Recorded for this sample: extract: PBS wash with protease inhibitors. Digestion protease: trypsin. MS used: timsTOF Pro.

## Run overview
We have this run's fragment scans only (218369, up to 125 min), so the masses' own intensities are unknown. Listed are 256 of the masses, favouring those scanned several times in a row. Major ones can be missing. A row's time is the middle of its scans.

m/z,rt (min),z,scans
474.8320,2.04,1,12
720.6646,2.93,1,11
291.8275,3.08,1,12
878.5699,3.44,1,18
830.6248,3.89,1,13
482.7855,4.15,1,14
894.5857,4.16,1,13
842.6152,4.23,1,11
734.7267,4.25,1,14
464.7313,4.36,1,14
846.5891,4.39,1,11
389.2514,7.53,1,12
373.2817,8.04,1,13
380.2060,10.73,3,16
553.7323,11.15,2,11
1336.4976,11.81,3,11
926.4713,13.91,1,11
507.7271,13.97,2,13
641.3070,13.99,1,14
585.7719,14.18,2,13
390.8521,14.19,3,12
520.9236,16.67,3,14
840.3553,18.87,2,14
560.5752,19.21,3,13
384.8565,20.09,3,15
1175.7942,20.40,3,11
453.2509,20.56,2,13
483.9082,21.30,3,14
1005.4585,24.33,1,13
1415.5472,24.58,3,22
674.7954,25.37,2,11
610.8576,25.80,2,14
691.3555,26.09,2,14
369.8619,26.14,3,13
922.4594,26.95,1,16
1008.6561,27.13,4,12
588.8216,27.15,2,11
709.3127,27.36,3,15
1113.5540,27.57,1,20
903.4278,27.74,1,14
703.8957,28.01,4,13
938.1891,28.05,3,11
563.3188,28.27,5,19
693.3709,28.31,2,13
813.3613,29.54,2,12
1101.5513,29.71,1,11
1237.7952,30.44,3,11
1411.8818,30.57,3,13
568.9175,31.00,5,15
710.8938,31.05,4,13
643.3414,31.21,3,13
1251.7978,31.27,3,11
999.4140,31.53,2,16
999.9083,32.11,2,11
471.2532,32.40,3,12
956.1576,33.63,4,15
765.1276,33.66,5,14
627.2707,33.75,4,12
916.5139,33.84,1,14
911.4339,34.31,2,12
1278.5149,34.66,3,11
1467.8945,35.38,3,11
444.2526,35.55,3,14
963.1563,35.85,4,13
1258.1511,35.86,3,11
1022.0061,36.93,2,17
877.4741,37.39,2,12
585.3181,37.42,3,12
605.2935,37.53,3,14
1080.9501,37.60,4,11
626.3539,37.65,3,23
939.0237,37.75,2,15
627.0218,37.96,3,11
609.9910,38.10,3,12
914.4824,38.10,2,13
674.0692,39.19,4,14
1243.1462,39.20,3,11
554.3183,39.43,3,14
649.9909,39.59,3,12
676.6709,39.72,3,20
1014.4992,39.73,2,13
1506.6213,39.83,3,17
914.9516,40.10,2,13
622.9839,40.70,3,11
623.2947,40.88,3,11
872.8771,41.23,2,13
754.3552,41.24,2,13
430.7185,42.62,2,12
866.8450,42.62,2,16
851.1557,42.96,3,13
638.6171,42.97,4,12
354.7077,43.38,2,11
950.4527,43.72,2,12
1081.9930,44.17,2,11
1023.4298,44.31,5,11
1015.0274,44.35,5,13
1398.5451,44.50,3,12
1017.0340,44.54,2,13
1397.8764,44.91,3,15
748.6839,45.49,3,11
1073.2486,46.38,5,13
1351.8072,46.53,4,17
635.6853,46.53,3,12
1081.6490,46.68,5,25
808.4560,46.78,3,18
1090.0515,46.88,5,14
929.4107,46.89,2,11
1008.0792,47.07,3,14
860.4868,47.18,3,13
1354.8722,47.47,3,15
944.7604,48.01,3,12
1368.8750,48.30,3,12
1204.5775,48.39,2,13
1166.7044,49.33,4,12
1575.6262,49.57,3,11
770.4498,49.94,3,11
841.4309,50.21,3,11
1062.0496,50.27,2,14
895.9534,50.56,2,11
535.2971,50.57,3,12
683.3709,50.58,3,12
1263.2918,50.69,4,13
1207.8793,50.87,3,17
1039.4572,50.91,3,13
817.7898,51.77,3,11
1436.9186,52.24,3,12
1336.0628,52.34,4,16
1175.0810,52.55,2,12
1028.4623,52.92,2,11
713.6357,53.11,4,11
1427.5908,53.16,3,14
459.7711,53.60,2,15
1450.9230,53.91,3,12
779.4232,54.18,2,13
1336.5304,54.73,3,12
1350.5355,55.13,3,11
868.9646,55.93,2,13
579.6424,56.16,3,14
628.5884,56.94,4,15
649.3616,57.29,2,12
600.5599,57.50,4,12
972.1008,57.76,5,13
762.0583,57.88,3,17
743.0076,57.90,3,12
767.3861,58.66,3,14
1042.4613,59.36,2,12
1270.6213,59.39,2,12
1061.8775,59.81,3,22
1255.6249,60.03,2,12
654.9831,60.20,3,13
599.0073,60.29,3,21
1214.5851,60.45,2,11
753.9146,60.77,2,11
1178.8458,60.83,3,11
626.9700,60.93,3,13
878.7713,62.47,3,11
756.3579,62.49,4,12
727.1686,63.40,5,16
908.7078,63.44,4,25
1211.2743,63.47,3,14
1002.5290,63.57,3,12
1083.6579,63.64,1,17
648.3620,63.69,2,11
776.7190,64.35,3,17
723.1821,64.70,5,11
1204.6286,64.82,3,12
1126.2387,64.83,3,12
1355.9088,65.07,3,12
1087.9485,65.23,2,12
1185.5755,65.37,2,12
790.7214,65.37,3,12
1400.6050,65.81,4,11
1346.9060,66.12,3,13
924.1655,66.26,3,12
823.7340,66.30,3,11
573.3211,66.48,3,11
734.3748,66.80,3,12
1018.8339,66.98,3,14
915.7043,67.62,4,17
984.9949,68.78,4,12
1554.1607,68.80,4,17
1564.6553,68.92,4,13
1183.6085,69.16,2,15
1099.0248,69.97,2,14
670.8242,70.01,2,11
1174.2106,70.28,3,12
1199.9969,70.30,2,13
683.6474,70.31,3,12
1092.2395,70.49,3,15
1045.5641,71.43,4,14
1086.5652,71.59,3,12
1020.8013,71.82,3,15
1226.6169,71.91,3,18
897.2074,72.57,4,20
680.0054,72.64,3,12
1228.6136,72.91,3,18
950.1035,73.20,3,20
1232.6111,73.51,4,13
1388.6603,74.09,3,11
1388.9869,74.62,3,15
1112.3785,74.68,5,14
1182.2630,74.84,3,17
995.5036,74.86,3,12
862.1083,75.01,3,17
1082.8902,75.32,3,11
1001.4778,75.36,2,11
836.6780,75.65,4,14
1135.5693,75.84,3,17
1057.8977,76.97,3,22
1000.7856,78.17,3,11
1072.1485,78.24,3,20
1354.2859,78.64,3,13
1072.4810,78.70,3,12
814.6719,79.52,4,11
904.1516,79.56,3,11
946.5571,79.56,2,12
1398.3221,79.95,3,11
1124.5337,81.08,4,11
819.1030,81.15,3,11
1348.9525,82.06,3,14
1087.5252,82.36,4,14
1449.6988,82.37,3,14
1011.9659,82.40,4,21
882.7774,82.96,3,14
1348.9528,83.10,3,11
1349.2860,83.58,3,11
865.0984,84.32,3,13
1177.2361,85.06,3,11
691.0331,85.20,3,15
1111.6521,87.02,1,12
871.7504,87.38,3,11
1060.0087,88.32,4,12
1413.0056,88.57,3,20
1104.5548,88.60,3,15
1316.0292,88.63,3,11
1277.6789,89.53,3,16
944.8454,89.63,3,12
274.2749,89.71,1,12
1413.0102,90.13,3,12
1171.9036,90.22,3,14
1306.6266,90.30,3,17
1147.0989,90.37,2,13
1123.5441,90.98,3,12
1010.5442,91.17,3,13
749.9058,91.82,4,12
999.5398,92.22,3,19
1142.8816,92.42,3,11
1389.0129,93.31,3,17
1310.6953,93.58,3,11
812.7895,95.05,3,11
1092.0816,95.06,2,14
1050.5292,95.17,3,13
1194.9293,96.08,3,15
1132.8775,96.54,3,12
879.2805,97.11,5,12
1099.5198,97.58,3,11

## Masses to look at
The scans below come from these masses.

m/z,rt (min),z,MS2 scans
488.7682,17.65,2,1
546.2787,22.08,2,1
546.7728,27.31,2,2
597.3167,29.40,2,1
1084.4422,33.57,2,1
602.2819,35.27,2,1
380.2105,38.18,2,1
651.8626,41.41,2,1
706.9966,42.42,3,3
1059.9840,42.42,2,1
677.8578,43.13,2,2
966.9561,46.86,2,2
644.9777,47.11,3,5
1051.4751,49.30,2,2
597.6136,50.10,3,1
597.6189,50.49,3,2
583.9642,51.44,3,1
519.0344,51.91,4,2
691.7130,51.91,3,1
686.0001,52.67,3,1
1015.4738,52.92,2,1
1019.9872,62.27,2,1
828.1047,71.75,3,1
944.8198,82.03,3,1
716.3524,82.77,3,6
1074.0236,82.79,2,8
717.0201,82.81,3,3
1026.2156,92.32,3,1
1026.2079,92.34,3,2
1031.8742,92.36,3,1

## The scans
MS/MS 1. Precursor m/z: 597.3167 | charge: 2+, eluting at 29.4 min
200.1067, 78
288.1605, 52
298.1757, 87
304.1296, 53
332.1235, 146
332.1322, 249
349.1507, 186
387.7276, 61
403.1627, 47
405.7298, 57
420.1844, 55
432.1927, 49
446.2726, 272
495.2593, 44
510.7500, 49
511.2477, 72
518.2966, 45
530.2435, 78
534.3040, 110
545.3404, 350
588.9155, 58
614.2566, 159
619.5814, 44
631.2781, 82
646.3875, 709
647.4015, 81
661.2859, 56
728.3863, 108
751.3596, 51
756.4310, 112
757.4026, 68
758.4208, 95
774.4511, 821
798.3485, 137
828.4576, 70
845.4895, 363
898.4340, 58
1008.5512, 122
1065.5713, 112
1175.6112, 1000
Peak annotations:
b3-NH3+: 332.12
b3+: 349.15
y7++: 387.73
b4-NH3+: 403.16
b4+: 420.18
y4+: 446.27
b5-H2O+: 530.24
y5+: 545.34
b6-H2O+: 631.28
y6+: 646.39
y7-H2O+: 756.43
y7+: 774.45
y8-NH3+: 828.46
y8+: 845.49
y9+: 1008.55
y10+: 1065.57
Possible sequences:
1) QGYAQTVSLAR (0.99)

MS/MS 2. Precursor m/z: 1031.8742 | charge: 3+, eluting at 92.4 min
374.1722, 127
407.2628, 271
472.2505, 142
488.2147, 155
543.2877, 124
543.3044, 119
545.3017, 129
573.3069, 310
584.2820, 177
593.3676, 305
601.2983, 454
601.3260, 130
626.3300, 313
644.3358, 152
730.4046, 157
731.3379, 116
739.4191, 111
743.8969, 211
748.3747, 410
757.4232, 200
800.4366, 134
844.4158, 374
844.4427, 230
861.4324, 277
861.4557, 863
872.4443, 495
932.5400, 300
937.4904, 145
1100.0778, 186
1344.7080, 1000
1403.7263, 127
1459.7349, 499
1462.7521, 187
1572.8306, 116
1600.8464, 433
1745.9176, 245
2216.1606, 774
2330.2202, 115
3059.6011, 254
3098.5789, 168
Peak annotations:
b3+: 374.17
y3+: 407.26
b4+: 488.21
a5+: 573.31
y5+: 593.37
b5+: 601.30
b6-NH3+: 731.34
b7-NH3+: 844.42
b7+: 861.46
y8+: 932.54
y12+: 1344.71
y13+: 1459.73
y14+: 1572.83
Possible sequences:
1) MLENIFLP[Oxidation]VFQATIDPNSNPELSVFLK picked at isotope +1 (0.90)

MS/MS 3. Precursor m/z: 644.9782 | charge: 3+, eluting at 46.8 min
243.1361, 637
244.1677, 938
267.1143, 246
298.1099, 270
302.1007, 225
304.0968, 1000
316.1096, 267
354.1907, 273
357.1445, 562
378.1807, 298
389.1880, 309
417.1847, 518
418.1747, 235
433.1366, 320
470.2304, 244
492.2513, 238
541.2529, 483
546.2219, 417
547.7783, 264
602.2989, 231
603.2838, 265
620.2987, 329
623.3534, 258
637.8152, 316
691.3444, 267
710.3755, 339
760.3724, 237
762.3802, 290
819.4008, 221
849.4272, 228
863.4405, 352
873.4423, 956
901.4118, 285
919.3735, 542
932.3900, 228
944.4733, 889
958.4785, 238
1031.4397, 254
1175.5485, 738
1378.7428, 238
Peak annotations:
b2+: 243.14
y2+: 244.17
GDM internal: 304.10
EGDM internal: 433.14
b5+: 546.22
y5+: 623.35
y11++: 637.82
y6+: 710.38
y7+: 873.44
y16-H2O++: 901.41
y8+: 944.47
y10+: 1175.55
Possible sequences:
1) IEGDMIVC[Carbamidomethyl]AAYSHELPK (0.99)

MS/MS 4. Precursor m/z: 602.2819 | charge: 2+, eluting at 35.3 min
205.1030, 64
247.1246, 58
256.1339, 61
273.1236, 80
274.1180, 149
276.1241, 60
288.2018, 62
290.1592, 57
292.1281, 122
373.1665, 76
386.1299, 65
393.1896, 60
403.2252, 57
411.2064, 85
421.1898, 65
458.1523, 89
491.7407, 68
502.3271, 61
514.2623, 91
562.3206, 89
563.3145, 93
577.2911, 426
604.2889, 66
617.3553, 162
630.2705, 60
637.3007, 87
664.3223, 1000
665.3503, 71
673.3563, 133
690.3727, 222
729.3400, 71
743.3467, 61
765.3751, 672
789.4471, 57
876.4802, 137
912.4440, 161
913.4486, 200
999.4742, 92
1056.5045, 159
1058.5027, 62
Peak annotations:
y2-NH3+: 273.12
b3-H2O+: 274.12
b3+: 292.13
y3+: 403.23
b4-H2O+: 421.19
y5+: 577.29
y6+: 664.32
y7+: 765.38
y8+: 912.44
y9+: 999.47
y10+: 1056.50
Possible sequences:
1) FGSFTSSSLDR (0.99)

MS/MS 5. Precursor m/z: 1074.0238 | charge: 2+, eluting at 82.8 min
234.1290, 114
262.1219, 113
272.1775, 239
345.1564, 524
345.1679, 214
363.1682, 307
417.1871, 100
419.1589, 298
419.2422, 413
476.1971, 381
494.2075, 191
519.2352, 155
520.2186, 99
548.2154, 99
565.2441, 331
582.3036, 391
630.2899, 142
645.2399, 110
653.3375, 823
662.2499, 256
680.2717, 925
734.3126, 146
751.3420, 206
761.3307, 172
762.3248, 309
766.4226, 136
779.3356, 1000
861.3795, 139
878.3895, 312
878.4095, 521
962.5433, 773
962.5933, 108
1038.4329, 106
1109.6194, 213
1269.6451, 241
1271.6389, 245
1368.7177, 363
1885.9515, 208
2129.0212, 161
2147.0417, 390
Peak annotations: no ion series assigned
Possible sequences: no reliable match

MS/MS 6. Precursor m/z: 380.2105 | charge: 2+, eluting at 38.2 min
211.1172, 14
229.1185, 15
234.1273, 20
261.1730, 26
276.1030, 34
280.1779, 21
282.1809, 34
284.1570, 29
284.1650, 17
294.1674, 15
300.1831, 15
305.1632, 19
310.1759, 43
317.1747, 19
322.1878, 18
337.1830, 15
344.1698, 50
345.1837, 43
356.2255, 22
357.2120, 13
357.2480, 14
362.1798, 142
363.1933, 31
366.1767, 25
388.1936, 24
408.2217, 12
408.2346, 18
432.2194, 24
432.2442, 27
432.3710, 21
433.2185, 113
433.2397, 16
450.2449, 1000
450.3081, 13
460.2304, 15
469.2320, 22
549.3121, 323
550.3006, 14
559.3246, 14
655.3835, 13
Peak annotations:
a3+: 282.18
y2-NH3+: 305.16
b3+: 310.18
y2+: 322.19
y3-NH3+: 362.18
y4-NH3+: 433.22
y4+: 450.24
y5+: 549.31
Possible sequences:
1) [Gln->pyro-Glu]-QVVAGFR (0.85)

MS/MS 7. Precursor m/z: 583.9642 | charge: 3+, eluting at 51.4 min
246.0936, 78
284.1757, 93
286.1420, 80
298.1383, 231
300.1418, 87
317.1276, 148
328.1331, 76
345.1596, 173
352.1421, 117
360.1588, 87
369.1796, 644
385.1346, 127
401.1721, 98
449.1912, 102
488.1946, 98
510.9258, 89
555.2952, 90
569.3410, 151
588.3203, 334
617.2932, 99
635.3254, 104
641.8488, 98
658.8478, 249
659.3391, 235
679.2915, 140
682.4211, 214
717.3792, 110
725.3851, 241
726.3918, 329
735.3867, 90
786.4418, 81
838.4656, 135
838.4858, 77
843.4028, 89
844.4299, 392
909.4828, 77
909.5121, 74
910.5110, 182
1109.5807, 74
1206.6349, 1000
Peak annotations:
PAE internal: 298.14
NMA internal: 317.13
b3-NH3+: 328.13
b3+: 345.16
y9++: 555.30
y4+: 588.32
y11-H2O++: 658.85
y11-NH3++: 659.34
y5+: 725.39
y6+: 838.47
y7+: 909.51
y9+: 1109.58
y10+: 1206.63
Possible sequences:
1) VNMAQPAEAIHNWIR (0.95)

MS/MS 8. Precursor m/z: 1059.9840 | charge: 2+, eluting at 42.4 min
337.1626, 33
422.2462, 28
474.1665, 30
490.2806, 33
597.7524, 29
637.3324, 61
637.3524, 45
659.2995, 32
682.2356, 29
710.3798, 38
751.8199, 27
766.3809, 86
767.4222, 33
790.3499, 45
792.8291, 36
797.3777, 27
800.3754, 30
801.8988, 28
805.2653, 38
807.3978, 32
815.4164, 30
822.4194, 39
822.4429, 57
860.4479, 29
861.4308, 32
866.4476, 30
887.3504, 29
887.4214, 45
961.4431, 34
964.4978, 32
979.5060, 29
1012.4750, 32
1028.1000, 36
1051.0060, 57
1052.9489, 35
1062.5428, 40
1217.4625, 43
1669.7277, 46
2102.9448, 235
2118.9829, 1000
Peak annotations:
b3+: 337.16
y5+: 637.33
y6+: 766.38
b14++: 790.35
b7+: 822.42
b9+: 964.50
y14+: 1669.73
Possible sequences:
1) QAHLC[Carbamidomethyl]VLAANC[Carbamidomethyl]DEPMYVK (0.90)

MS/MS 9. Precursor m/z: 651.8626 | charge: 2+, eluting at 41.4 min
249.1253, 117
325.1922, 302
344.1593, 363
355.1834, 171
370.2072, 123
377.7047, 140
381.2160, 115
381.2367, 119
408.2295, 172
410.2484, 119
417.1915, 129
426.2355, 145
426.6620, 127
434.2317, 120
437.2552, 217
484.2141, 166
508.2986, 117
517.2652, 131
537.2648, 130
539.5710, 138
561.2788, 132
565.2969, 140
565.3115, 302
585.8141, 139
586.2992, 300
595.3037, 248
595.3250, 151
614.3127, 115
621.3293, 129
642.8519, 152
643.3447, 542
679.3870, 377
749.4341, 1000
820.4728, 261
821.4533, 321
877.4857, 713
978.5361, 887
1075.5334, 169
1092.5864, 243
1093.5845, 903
Peak annotations:
b3+: 325.19
NTGA internal: 344.16
b4-H2O+: 408.23
b4+: 426.24
y3+: 437.26
b6-NH3+: 537.26
y4+: 565.31
parent-H2O++: 642.85
parent-NH3++: 643.34
y6+: 749.43
y7+: 820.47
y8+: 877.49
y9+: 978.54
y10+: 1092.59
Possible sequences:
1) PLNTGAALQYVR (0.99)

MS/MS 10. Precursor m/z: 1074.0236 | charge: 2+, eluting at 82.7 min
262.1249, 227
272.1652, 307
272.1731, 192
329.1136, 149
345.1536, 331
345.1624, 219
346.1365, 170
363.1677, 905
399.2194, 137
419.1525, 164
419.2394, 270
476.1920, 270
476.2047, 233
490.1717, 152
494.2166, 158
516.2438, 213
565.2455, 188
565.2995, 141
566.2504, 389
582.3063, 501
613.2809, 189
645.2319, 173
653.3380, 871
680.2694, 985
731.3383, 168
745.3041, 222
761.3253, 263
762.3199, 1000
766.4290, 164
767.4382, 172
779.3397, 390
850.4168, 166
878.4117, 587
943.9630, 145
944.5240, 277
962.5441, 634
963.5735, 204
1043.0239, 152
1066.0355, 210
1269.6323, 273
Peak annotations: no ion series assigned
Possible sequences: not identified

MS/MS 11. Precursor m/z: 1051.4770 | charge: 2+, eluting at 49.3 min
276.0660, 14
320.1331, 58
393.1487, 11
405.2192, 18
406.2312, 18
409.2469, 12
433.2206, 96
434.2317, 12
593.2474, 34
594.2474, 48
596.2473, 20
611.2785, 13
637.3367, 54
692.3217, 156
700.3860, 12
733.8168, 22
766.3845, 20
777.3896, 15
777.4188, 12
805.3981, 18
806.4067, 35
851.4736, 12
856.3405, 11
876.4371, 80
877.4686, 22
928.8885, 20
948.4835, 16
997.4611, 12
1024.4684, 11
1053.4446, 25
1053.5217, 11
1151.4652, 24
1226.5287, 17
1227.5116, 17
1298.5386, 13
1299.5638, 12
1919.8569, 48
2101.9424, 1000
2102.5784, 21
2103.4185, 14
Compared with scan 8, this peptide measures about 17.01 Da lighter. The peaks in common include scan 8's y5+ and y6+. Moved by the same mass: scan 8's b7+ to 805.40.
Peak annotations:
b3+: 320.13
y3+: 409.25
b4+: 433.22
b5+: 593.25
b11++: 611.28
y5+: 637.34
b6+: 692.32
y6+: 766.38
b7+: 805.40
b8+: 876.44
b16++: 928.89
y10+: 1226.53
y16+: 1919.86
parent+: 2101.94
Possible sequences:
1) [Gln->pyro-Glu]-QAHLC[Carbamidomethyl]VLAANC[Carbamidomethyl]DEPMYVK (0.99)

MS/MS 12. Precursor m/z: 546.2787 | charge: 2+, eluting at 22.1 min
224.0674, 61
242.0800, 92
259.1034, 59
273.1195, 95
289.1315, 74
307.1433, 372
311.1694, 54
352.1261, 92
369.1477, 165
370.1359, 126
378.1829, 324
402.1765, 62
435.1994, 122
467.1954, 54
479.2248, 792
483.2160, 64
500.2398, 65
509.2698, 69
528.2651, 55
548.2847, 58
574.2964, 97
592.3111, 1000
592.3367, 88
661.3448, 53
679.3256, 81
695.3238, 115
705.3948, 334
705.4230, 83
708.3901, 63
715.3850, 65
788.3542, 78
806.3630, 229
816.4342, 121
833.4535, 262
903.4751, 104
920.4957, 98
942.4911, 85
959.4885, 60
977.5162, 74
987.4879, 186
Peak annotations:
b3-NH3+: 242.08
b3+: 259.10
GSQ internal: 273.12
y2-H2O+: 289.13
y2+: 307.14
b4-H2O+: 369.15
b4-NH3+: 370.14
y3+: 378.18
y4+: 479.22
b5-NH3+: 483.22
b5+: 500.24
y5-H2O+: 574.30
y5+: 592.31
y6+: 705.39
y7-NH3+: 816.43
y7+: 833.45
y8-NH3+: 903.48
y8+: 920.50
y9-H2O+: 959.49
y9+: 977.52
Possible sequences:
1) NGSQILTAC[Carbamidomethyl]K (0.99)

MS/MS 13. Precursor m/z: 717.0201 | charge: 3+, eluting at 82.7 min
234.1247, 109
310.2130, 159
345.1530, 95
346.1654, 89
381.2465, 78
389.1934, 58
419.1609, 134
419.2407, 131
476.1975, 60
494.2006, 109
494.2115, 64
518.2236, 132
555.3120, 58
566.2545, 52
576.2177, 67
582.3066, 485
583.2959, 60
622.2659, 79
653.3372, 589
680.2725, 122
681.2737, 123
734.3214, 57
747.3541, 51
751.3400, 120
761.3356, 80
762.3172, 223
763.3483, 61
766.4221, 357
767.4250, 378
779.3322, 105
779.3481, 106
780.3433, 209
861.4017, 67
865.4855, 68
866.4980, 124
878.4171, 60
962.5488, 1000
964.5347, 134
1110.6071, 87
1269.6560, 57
Peak annotations:
a2+: 234.12
PVI internal: 310.21
y3+: 419.24
y9++: 555.31
y4+: 582.31
y5+: 653.34
y6+: 766.42
y7+: 865.49
y8+: 962.55
y10+: 1269.66
Possible sequences:
1) NFSM[Oxidation]ADVVC[Carbamidomethyl]FPVIAYFPR (0.90)

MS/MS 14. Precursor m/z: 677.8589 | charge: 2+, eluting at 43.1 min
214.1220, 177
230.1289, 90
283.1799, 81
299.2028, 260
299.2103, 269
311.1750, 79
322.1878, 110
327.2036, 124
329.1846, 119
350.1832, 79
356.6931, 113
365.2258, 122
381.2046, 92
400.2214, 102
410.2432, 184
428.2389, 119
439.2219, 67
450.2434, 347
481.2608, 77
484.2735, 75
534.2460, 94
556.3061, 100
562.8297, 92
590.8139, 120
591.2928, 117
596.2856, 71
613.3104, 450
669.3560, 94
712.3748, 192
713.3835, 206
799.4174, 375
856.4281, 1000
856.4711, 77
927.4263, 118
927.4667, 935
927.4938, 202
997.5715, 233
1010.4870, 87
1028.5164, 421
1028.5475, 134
Peak annotations:
b3+: 214.12
a4+: 299.21
y2+: 322.19
b4+: 327.20
GGLT internal: 329.18
b5-H2O+: 410.24
y3+: 450.24
b7+: 556.31
y11-H2O++: 590.81
y11-NH3++: 591.29
y4-NH3+: 596.29
y4+: 613.31
parent-NH3++: 669.36
y5+: 712.37
y6+: 799.42
y7+: 856.43
y8+: 927.47
y9-H2O+: 1010.49
y9+: 1028.52
Possible sequences:
1) VGGLTAGSVYQFR (0.99)

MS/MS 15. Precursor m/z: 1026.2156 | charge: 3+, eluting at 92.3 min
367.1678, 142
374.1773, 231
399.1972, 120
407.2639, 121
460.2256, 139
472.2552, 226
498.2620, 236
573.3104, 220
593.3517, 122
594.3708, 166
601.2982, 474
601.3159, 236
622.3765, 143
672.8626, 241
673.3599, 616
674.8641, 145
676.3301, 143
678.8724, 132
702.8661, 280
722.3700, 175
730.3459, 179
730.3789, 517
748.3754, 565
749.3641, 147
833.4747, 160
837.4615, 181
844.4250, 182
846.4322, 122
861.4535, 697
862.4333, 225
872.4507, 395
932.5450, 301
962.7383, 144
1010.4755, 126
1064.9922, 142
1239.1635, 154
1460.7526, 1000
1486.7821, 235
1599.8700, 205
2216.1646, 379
Peak annotations:
b3+: 374.18
y3+: 407.26
PVFQ internal: 472.26
a5+: 573.31
b5+: 601.30
y12++: 672.86
PELSVF internal: 673.36
b6-H2O+: 730.35
y13++: 730.38
b6+: 748.38
b7-NH3+: 844.43
b7+: 861.45
y8+: 932.55
b13-H2O+: 1486.78
b14-H2O+: 1599.87
y20+: 2216.16
Possible sequences:
1) MLENIFLPVFQATIDPNSNPELSVFLK (0.90)

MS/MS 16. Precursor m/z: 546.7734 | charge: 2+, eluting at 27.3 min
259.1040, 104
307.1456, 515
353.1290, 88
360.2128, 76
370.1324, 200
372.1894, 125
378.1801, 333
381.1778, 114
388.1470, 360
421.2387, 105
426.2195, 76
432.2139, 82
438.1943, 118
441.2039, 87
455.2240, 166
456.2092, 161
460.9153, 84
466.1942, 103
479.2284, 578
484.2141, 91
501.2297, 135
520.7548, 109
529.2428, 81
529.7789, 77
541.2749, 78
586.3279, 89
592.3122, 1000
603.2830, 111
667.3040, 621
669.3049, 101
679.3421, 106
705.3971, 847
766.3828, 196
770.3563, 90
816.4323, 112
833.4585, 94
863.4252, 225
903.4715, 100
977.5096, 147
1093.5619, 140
Against scan 12, this peptide measures about 0.99 Da heavier. Shared peaks include scan 12's y2+, y3+, y4+, y5+, y6+, y7+ and y9+. Moved by the same mass: scan 12's b5+ to 501.23.
Peak annotations:
y2+: 307.15
b4-H2O+: 370.13
y3+: 378.18
b4+: 388.15
y4+: 479.23
b5+: 501.23
y5+: 592.31
y6+: 705.40
y7-NH3+: 816.43
y7+: 833.46
y9+: 977.51
Possible sequences:
1) N[Deamidated]GSQILTAC[Carbamidomethyl]K (0.99)

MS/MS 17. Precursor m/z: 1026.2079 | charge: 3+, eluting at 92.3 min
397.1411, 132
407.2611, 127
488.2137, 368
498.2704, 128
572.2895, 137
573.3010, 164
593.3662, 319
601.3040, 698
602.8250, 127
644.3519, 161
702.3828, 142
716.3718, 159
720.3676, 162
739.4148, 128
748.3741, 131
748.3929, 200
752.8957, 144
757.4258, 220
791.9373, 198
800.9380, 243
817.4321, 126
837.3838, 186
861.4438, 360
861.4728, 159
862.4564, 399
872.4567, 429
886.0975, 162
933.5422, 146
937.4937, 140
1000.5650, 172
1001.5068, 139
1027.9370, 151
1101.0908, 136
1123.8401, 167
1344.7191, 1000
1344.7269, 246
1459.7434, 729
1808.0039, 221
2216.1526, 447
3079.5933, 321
Same precursor as scan 15 and at about the same time. Recurring here: scan 15's b5+, b6+, b7+, y3+ and y20+.
Peak annotations:
y3+: 407.26
b4+: 488.21
y5+: 593.37
b5+: 601.30
b6+: 748.37
b7+: 861.44
y18-H2O++: 1001.51
y12+: 1344.72
y13+: 1459.74
y20+: 2216.15
Possible sequences:
1) MLENIFLPVFQATIDPNSNPELSVFLK (0.90)

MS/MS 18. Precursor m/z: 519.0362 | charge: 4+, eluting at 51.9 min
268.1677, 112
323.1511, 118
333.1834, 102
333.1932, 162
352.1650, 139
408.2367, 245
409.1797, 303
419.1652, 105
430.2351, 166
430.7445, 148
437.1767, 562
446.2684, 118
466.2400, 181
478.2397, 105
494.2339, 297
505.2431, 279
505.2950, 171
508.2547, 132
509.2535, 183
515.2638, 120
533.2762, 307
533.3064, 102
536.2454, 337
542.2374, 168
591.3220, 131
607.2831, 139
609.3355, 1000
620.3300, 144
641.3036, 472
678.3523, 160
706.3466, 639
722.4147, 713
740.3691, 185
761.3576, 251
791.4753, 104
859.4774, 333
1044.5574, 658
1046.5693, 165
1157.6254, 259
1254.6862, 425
Peak annotations:
GLP internal: 268.17
y3+: 333.18
DHV internal: 352.17
b4-H2O+: 419.17
y7++: 430.24
b4+: 437.18
y4+: 446.27
a5+: 508.25
b5+: 536.25
y5-H2O+: 591.32
y5+: 609.34
b7+: 706.35
y6+: 722.41
y7+: 859.48
y9+: 1044.56
y10+: 1157.63
y11+: 1254.69
Possible sequences:
1) SPDHVLGLPIGQHIYLS[Formyl]AK (0.85)

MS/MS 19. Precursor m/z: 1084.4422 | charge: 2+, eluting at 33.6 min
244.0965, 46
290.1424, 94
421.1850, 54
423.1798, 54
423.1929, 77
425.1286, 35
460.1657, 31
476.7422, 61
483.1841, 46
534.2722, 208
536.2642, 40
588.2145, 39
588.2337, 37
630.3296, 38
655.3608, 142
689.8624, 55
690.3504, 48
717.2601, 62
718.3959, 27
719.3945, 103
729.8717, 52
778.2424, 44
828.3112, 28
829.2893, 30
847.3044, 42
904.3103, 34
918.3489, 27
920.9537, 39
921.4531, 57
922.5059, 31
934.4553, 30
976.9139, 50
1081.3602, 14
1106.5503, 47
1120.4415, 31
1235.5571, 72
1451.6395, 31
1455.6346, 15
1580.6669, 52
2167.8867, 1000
Peak annotations: no ion series assigned
Possible sequences: no reliable match

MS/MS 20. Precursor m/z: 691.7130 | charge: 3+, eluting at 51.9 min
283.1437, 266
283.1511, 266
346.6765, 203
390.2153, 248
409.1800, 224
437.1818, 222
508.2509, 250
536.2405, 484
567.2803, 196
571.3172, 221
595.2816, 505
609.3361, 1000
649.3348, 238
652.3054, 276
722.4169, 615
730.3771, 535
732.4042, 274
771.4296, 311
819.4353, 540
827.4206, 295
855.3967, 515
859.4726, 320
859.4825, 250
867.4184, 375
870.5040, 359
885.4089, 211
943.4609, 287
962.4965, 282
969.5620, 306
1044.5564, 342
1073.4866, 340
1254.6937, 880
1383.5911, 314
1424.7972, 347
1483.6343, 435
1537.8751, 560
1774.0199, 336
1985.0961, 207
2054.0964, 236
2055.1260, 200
The same neutral mass as scan 18, in a different charge state and at about the same time. The peaks in common include scan 18's b4+, b5+, y5+, y6+, y7+, y9+ and y11+.
Peak annotations:
b4+: 437.18
b5+: 536.24
y5+: 609.34
b6+: 649.33
y6+: 722.42
b8+: 819.44
y7+: 859.47
y9+: 1044.56
y11+: 1254.69
y13+: 1424.80
y14+: 1537.88
y16+: 1774.02
Possible sequences:
1) SPDHVLGLPIGQHIYLS[Formyl]AK (0.85)

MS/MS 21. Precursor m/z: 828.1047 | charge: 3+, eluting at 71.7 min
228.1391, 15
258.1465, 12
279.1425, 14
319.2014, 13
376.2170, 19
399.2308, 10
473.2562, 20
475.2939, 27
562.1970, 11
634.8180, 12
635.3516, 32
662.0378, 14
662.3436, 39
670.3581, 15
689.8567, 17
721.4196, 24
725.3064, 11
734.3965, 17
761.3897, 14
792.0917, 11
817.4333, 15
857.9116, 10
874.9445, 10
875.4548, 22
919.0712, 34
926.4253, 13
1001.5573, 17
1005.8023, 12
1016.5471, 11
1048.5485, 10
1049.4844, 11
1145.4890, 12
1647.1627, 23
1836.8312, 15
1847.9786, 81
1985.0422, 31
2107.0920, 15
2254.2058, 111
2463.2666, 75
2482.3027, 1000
Peak annotations:
y3+: 319.20
y4+: 376.22
b4+: 399.23
y9++: 473.26
y5+: 475.29
b6+: 635.35
y7+: 721.42
y16++: 817.43
y17++: 874.94
y10+: 1016.55
y18+: 1847.98
y19+: 1985.04
b20+: 2107.09
y22+: 2254.21
parent+: 2482.30
Possible sequences:
1) IDLGVHVDGFISNVAHSFVVGATK (0.99)

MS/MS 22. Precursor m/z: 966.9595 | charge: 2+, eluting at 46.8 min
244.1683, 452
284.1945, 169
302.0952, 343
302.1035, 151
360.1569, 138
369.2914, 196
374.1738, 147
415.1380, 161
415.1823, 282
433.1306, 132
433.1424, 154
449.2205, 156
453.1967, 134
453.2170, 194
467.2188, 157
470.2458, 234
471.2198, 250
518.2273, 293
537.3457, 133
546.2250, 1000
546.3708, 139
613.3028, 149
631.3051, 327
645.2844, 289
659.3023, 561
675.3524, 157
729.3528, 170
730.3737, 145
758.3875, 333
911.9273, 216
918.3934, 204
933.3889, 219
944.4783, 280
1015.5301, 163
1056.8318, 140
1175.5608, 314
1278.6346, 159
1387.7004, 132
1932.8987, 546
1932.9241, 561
Same neutral mass as scan 3, in a different charge state and at about the same time. The peaks in common include that scan's b5+, y2+, y8+ and y10+.
Peak annotations:
y2+: 244.17
DMI internal: 360.16
b4+: 415.18
EGDM internal: 433.14
a5+: 518.23
b5+: 546.23
b6+: 659.30
b7+: 758.39
b8+: 918.39
y8+: 944.48
y9+: 1015.53
y10+: 1175.56
y12+: 1387.70
parent+: 1932.92
Possible sequences:
1) IEGDMIVC[Carbamidomethyl]AAYSHELPK (0.90)

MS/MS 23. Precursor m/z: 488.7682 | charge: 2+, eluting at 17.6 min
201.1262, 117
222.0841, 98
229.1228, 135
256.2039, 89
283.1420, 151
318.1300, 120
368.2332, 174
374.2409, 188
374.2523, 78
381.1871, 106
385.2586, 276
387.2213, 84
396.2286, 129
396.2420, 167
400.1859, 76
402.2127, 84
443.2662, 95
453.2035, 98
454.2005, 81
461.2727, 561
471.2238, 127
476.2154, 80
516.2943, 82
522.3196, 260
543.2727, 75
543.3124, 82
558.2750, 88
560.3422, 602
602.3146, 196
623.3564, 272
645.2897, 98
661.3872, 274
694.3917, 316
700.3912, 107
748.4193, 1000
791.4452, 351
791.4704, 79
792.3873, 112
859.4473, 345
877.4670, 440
Peak annotations:
a2+: 201.13
b2+: 229.12
EST internal: 318.13
y3+: 374.24
y4-H2O+: 443.27
y4+: 461.27
y5-NH3+: 543.31
y5+: 560.34
y6+: 661.39
y7+: 748.42
y8-H2O+: 859.45
y8+: 877.47
Possible sequences:
1) VESTVSNIK (0.99)

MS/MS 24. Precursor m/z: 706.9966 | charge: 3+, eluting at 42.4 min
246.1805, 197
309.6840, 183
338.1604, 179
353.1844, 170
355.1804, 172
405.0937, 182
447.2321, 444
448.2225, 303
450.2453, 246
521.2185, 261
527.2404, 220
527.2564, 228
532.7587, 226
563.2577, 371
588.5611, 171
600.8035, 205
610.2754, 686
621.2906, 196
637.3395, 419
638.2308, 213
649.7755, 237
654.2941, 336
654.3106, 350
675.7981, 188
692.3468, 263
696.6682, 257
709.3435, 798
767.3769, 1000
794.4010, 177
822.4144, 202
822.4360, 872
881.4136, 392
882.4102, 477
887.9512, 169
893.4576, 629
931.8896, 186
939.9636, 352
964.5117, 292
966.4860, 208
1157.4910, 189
Same neutral mass as scan 8, at another charge and at about the same time. Shared peaks include scan 8's b7+, b9+ and y5+.
Peak annotations:
y2+: 246.18
b6++: 355.18
b8++: 447.23
b4+: 450.25
y8++: 521.22
b5+: 610.28
y5+: 637.34
b6+: 709.34
b7+: 822.44
y7+: 881.41
b8+: 893.46
b9+: 964.51
Possible sequences:
1) QAHLC[Carbamidomethyl]VLAANC[Carbamidomethyl]DEPMYVK (0.95)

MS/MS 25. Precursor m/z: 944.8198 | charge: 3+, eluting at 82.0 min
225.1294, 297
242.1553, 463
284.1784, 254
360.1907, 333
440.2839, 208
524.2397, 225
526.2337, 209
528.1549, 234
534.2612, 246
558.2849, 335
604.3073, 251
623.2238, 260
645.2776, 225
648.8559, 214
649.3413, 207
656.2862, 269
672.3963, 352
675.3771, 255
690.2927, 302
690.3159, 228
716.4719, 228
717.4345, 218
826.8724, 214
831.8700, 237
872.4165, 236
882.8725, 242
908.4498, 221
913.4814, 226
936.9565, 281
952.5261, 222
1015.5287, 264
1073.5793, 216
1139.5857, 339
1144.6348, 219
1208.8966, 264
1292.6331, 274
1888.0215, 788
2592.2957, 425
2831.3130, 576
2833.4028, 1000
Peak annotations:
y11++: 648.86
b6+: 690.32
y17++: 1015.53
Possible sequences:
1) LQADDFLQDYTLLVNVIHSEELEK (0.60)

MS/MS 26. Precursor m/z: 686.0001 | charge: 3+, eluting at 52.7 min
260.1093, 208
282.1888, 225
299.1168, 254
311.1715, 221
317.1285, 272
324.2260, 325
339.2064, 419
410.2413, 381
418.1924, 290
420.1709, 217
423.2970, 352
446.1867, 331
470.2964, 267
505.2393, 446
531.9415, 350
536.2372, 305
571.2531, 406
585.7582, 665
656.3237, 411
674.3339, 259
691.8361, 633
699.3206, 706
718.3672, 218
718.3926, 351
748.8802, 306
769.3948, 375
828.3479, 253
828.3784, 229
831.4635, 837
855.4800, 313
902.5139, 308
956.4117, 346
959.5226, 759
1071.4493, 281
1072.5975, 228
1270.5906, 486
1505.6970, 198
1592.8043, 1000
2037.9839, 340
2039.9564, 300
Peak annotations:
b2+: 260.11
b3-H2O+: 299.12
b3+: 317.13
PII internal: 324.23
PIIV internal: 423.30
b4-H2O+: 446.19
y5+: 571.25
y10++: 585.76
b6-H2O+: 656.32
b6+: 674.33
y12++: 691.84
y6+: 699.32
b7-H2O+: 769.39
y7+: 828.35
y8+: 956.41
y9+: 1071.45
y14+: 1592.80
Possible sequences:
1) QMGFPIIVVDQEQHGSDR (0.99)

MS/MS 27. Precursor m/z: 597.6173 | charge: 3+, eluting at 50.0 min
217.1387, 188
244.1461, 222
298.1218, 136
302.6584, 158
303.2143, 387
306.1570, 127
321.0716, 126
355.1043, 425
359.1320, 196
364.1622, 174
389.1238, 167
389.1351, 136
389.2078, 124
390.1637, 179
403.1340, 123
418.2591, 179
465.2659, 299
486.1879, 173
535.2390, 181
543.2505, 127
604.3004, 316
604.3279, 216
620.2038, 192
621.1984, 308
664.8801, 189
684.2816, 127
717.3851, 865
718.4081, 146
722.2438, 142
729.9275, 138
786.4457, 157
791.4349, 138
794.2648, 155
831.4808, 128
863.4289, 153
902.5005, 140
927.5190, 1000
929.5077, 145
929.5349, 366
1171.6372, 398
Peak annotations:
y5++: 302.66
y2+: 303.21
y5+: 604.30
b5+: 620.20
y6+: 717.39
y8+: 927.52
y10+: 1171.64
Possible sequences:
1) AC[Carbamidomethyl]C[Carbamidomethyl]PMPFPIIADDKR (0.90)

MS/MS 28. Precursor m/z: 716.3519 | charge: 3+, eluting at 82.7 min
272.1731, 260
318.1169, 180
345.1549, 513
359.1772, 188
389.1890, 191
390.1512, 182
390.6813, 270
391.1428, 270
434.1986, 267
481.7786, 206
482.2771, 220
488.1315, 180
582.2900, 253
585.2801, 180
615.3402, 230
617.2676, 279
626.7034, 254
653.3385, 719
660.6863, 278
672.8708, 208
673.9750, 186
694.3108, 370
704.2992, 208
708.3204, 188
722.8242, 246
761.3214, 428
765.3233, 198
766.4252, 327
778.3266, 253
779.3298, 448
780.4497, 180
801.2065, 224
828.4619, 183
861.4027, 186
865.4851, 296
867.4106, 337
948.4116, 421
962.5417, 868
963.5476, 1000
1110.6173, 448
Peak annotations: no ion series assigned
Possible sequences: no confident match

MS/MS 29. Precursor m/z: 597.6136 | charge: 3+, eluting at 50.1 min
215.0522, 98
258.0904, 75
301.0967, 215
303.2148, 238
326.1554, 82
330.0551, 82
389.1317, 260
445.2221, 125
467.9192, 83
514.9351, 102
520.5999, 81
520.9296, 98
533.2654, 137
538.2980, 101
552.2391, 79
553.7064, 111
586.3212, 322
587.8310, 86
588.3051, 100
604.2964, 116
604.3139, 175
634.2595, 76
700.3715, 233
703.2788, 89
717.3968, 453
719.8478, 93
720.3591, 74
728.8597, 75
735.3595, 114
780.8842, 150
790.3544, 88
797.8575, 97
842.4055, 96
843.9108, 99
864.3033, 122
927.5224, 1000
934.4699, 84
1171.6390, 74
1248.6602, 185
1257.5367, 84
The same precursor as scan 27 and at about the same time. The peaks in common include scan 27's y2+, y5+, y6+, y8+ and y10+.
Peak annotations:
C[Carbamidomethyl]P internal: 258.09
y2+: 303.21
C[Carbamidomethyl]PM internal: 389.13
y4+: 533.27
y10++: 586.32
y5+: 604.30
y12++: 700.37
y6+: 717.40
b7+: 864.30
y8+: 927.52
y10+: 1171.64
Possible sequences:
1) AC[Carbamidomethyl]C[Carbamidomethyl]PMPFPIIADDKR (0.99)

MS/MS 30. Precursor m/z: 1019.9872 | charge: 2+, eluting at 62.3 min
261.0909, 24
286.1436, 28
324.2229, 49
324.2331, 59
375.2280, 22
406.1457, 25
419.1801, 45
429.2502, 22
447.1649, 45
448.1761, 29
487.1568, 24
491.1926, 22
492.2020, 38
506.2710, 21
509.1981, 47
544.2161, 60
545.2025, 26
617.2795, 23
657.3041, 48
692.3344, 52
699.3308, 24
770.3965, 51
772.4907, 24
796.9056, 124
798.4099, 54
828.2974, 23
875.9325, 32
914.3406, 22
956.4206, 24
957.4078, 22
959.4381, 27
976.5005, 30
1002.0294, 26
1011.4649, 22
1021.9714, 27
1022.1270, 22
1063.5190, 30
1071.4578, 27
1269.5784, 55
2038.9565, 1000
Relative to scan 26, the neutral mass is about 17.02 Da lighter. Shared peaks include that scan's y6+, y8+ and y9+. Moved by the same mass: scan 26's b6+ to 657.30.
Peak annotations:
b4+: 447.16
b5+: 544.22
b6+: 657.30
y6+: 699.33
b7+: 770.40
y14++: 796.91
y8+: 956.42
parent-NH3++: 1011.46
y9+: 1071.46
y11+: 1269.58
parent+: 2038.96
Possible sequences:
1) [Gln->pyro-Glu]-QMGFPIIVVDQEQHGSDR (0.90)

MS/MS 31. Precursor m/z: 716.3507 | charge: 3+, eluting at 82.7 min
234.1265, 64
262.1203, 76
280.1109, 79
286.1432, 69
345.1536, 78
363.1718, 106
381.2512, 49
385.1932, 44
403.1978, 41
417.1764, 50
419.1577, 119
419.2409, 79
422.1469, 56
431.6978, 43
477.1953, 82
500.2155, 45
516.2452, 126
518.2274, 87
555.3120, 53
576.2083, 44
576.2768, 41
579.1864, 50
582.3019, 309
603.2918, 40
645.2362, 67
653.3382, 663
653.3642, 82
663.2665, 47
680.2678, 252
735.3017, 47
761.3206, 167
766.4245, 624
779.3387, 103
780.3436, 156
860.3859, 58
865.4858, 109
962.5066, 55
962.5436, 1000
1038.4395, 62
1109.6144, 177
Peak annotations: no ion series assigned
Possible sequences: no peptide assigned

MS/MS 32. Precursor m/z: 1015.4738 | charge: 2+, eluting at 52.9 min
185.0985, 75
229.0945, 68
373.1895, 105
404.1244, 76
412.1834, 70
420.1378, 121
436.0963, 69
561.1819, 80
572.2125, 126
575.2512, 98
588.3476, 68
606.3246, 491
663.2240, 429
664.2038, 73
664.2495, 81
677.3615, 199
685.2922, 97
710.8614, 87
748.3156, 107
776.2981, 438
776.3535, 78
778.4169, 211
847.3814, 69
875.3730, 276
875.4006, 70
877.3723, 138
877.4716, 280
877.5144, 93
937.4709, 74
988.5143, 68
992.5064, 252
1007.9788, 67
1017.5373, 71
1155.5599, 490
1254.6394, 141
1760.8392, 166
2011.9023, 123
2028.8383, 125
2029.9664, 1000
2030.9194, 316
Peak annotations:
C[Carbamidomethyl]VL internal: 373.19
b4+: 404.12
C[Carbamidomethyl]C[Carbamidomethyl]V internal: 420.14
DC[Carbamidomethyl]C[Carbamidomethyl] internal: 436.10
y5+: 606.32
b6+: 663.22
y6+: 677.36
a7+: 748.32
b7+: 776.30
y7+: 778.42
a8+: 847.38
b8+: 875.37
y8+: 877.47
y9+: 992.51
y10+: 1155.56
y11+: 1254.64
Possible sequences:
1) GADC[Carbamidomethyl]C[Carbamidomethyl]VLVYDVTAPNTFK (0.99)

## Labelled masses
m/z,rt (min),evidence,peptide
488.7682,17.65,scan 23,VESTVSNIK
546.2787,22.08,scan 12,NGSQILTAC[Carbamidomethyl]K
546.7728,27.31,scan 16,N[Deamidated]GSQILTAC[Carbamidomethyl]K
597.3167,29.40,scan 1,QGYAQTVSLAR
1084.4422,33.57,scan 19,unassigned
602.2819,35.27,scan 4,FGSFTSSSLDR
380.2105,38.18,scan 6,[Gln->pyro-Glu]-QVVAGFR
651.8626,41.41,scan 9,PLNTGAALQYVR
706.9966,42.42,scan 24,QAHLC[Carbamidomethyl]VLAANC[Carbamidomethyl]DEPMYVK
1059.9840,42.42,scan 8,QAHLC[Carbamidomethyl]VLAANC[Carbamidomethyl]DEPMYVK
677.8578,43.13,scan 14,VGGLTAGSVYQFR
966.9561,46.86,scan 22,IEGDMIVC[Carbamidomethyl]AAYSHELPK
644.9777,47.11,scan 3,IEGDMIVC[Carbamidomethyl]AAYSHELPK
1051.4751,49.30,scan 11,[Gln->pyro-Glu]-QAHLC[Carbamidomethyl]VLAANC[Carbamidomethyl]DEPMYVK
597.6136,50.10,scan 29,AC[Carbamidomethyl]C[Carbamidomethyl]PMPFPIIADDKR
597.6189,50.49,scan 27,AC[Carbamidomethyl]C[Carbamidomethyl]PMPFPIIADDKR
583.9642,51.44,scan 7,VNMAQPAEAIHNWIR
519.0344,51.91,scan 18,SPDHVLGLPIGQHIYLS[Formyl]AK
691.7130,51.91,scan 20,SPDHVLGLPIGQHIYLS[Formyl]AK
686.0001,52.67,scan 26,QMGFPIIVVDQEQHGSDR
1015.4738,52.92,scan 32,GADC[Carbamidomethyl]C[Carbamidomethyl]VLVYDVTAPNTFK
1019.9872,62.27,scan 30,[Gln->pyro-Glu]-QMGFPIIVVDQEQHGSDR
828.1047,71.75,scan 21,IDLGVHVDGFISNVAHSFVVGATK
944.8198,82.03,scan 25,LQADDFLQDYTLLVNVIHSEELEK (uncertain)
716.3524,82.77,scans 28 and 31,unassigned
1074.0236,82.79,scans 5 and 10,unassigned
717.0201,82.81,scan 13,NFSM[Oxidation]ADVVC[Carbamidomethyl]FPVIAYFPR
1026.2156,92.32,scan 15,MLENIFLPVFQATIDPNSNPELSVFLK
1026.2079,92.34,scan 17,MLENIFLPVFQATIDPNSNPELSVFLK
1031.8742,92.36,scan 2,MLENIFLP[Oxidation]VFQATIDPNSNPELSVFLK picked at isotope +1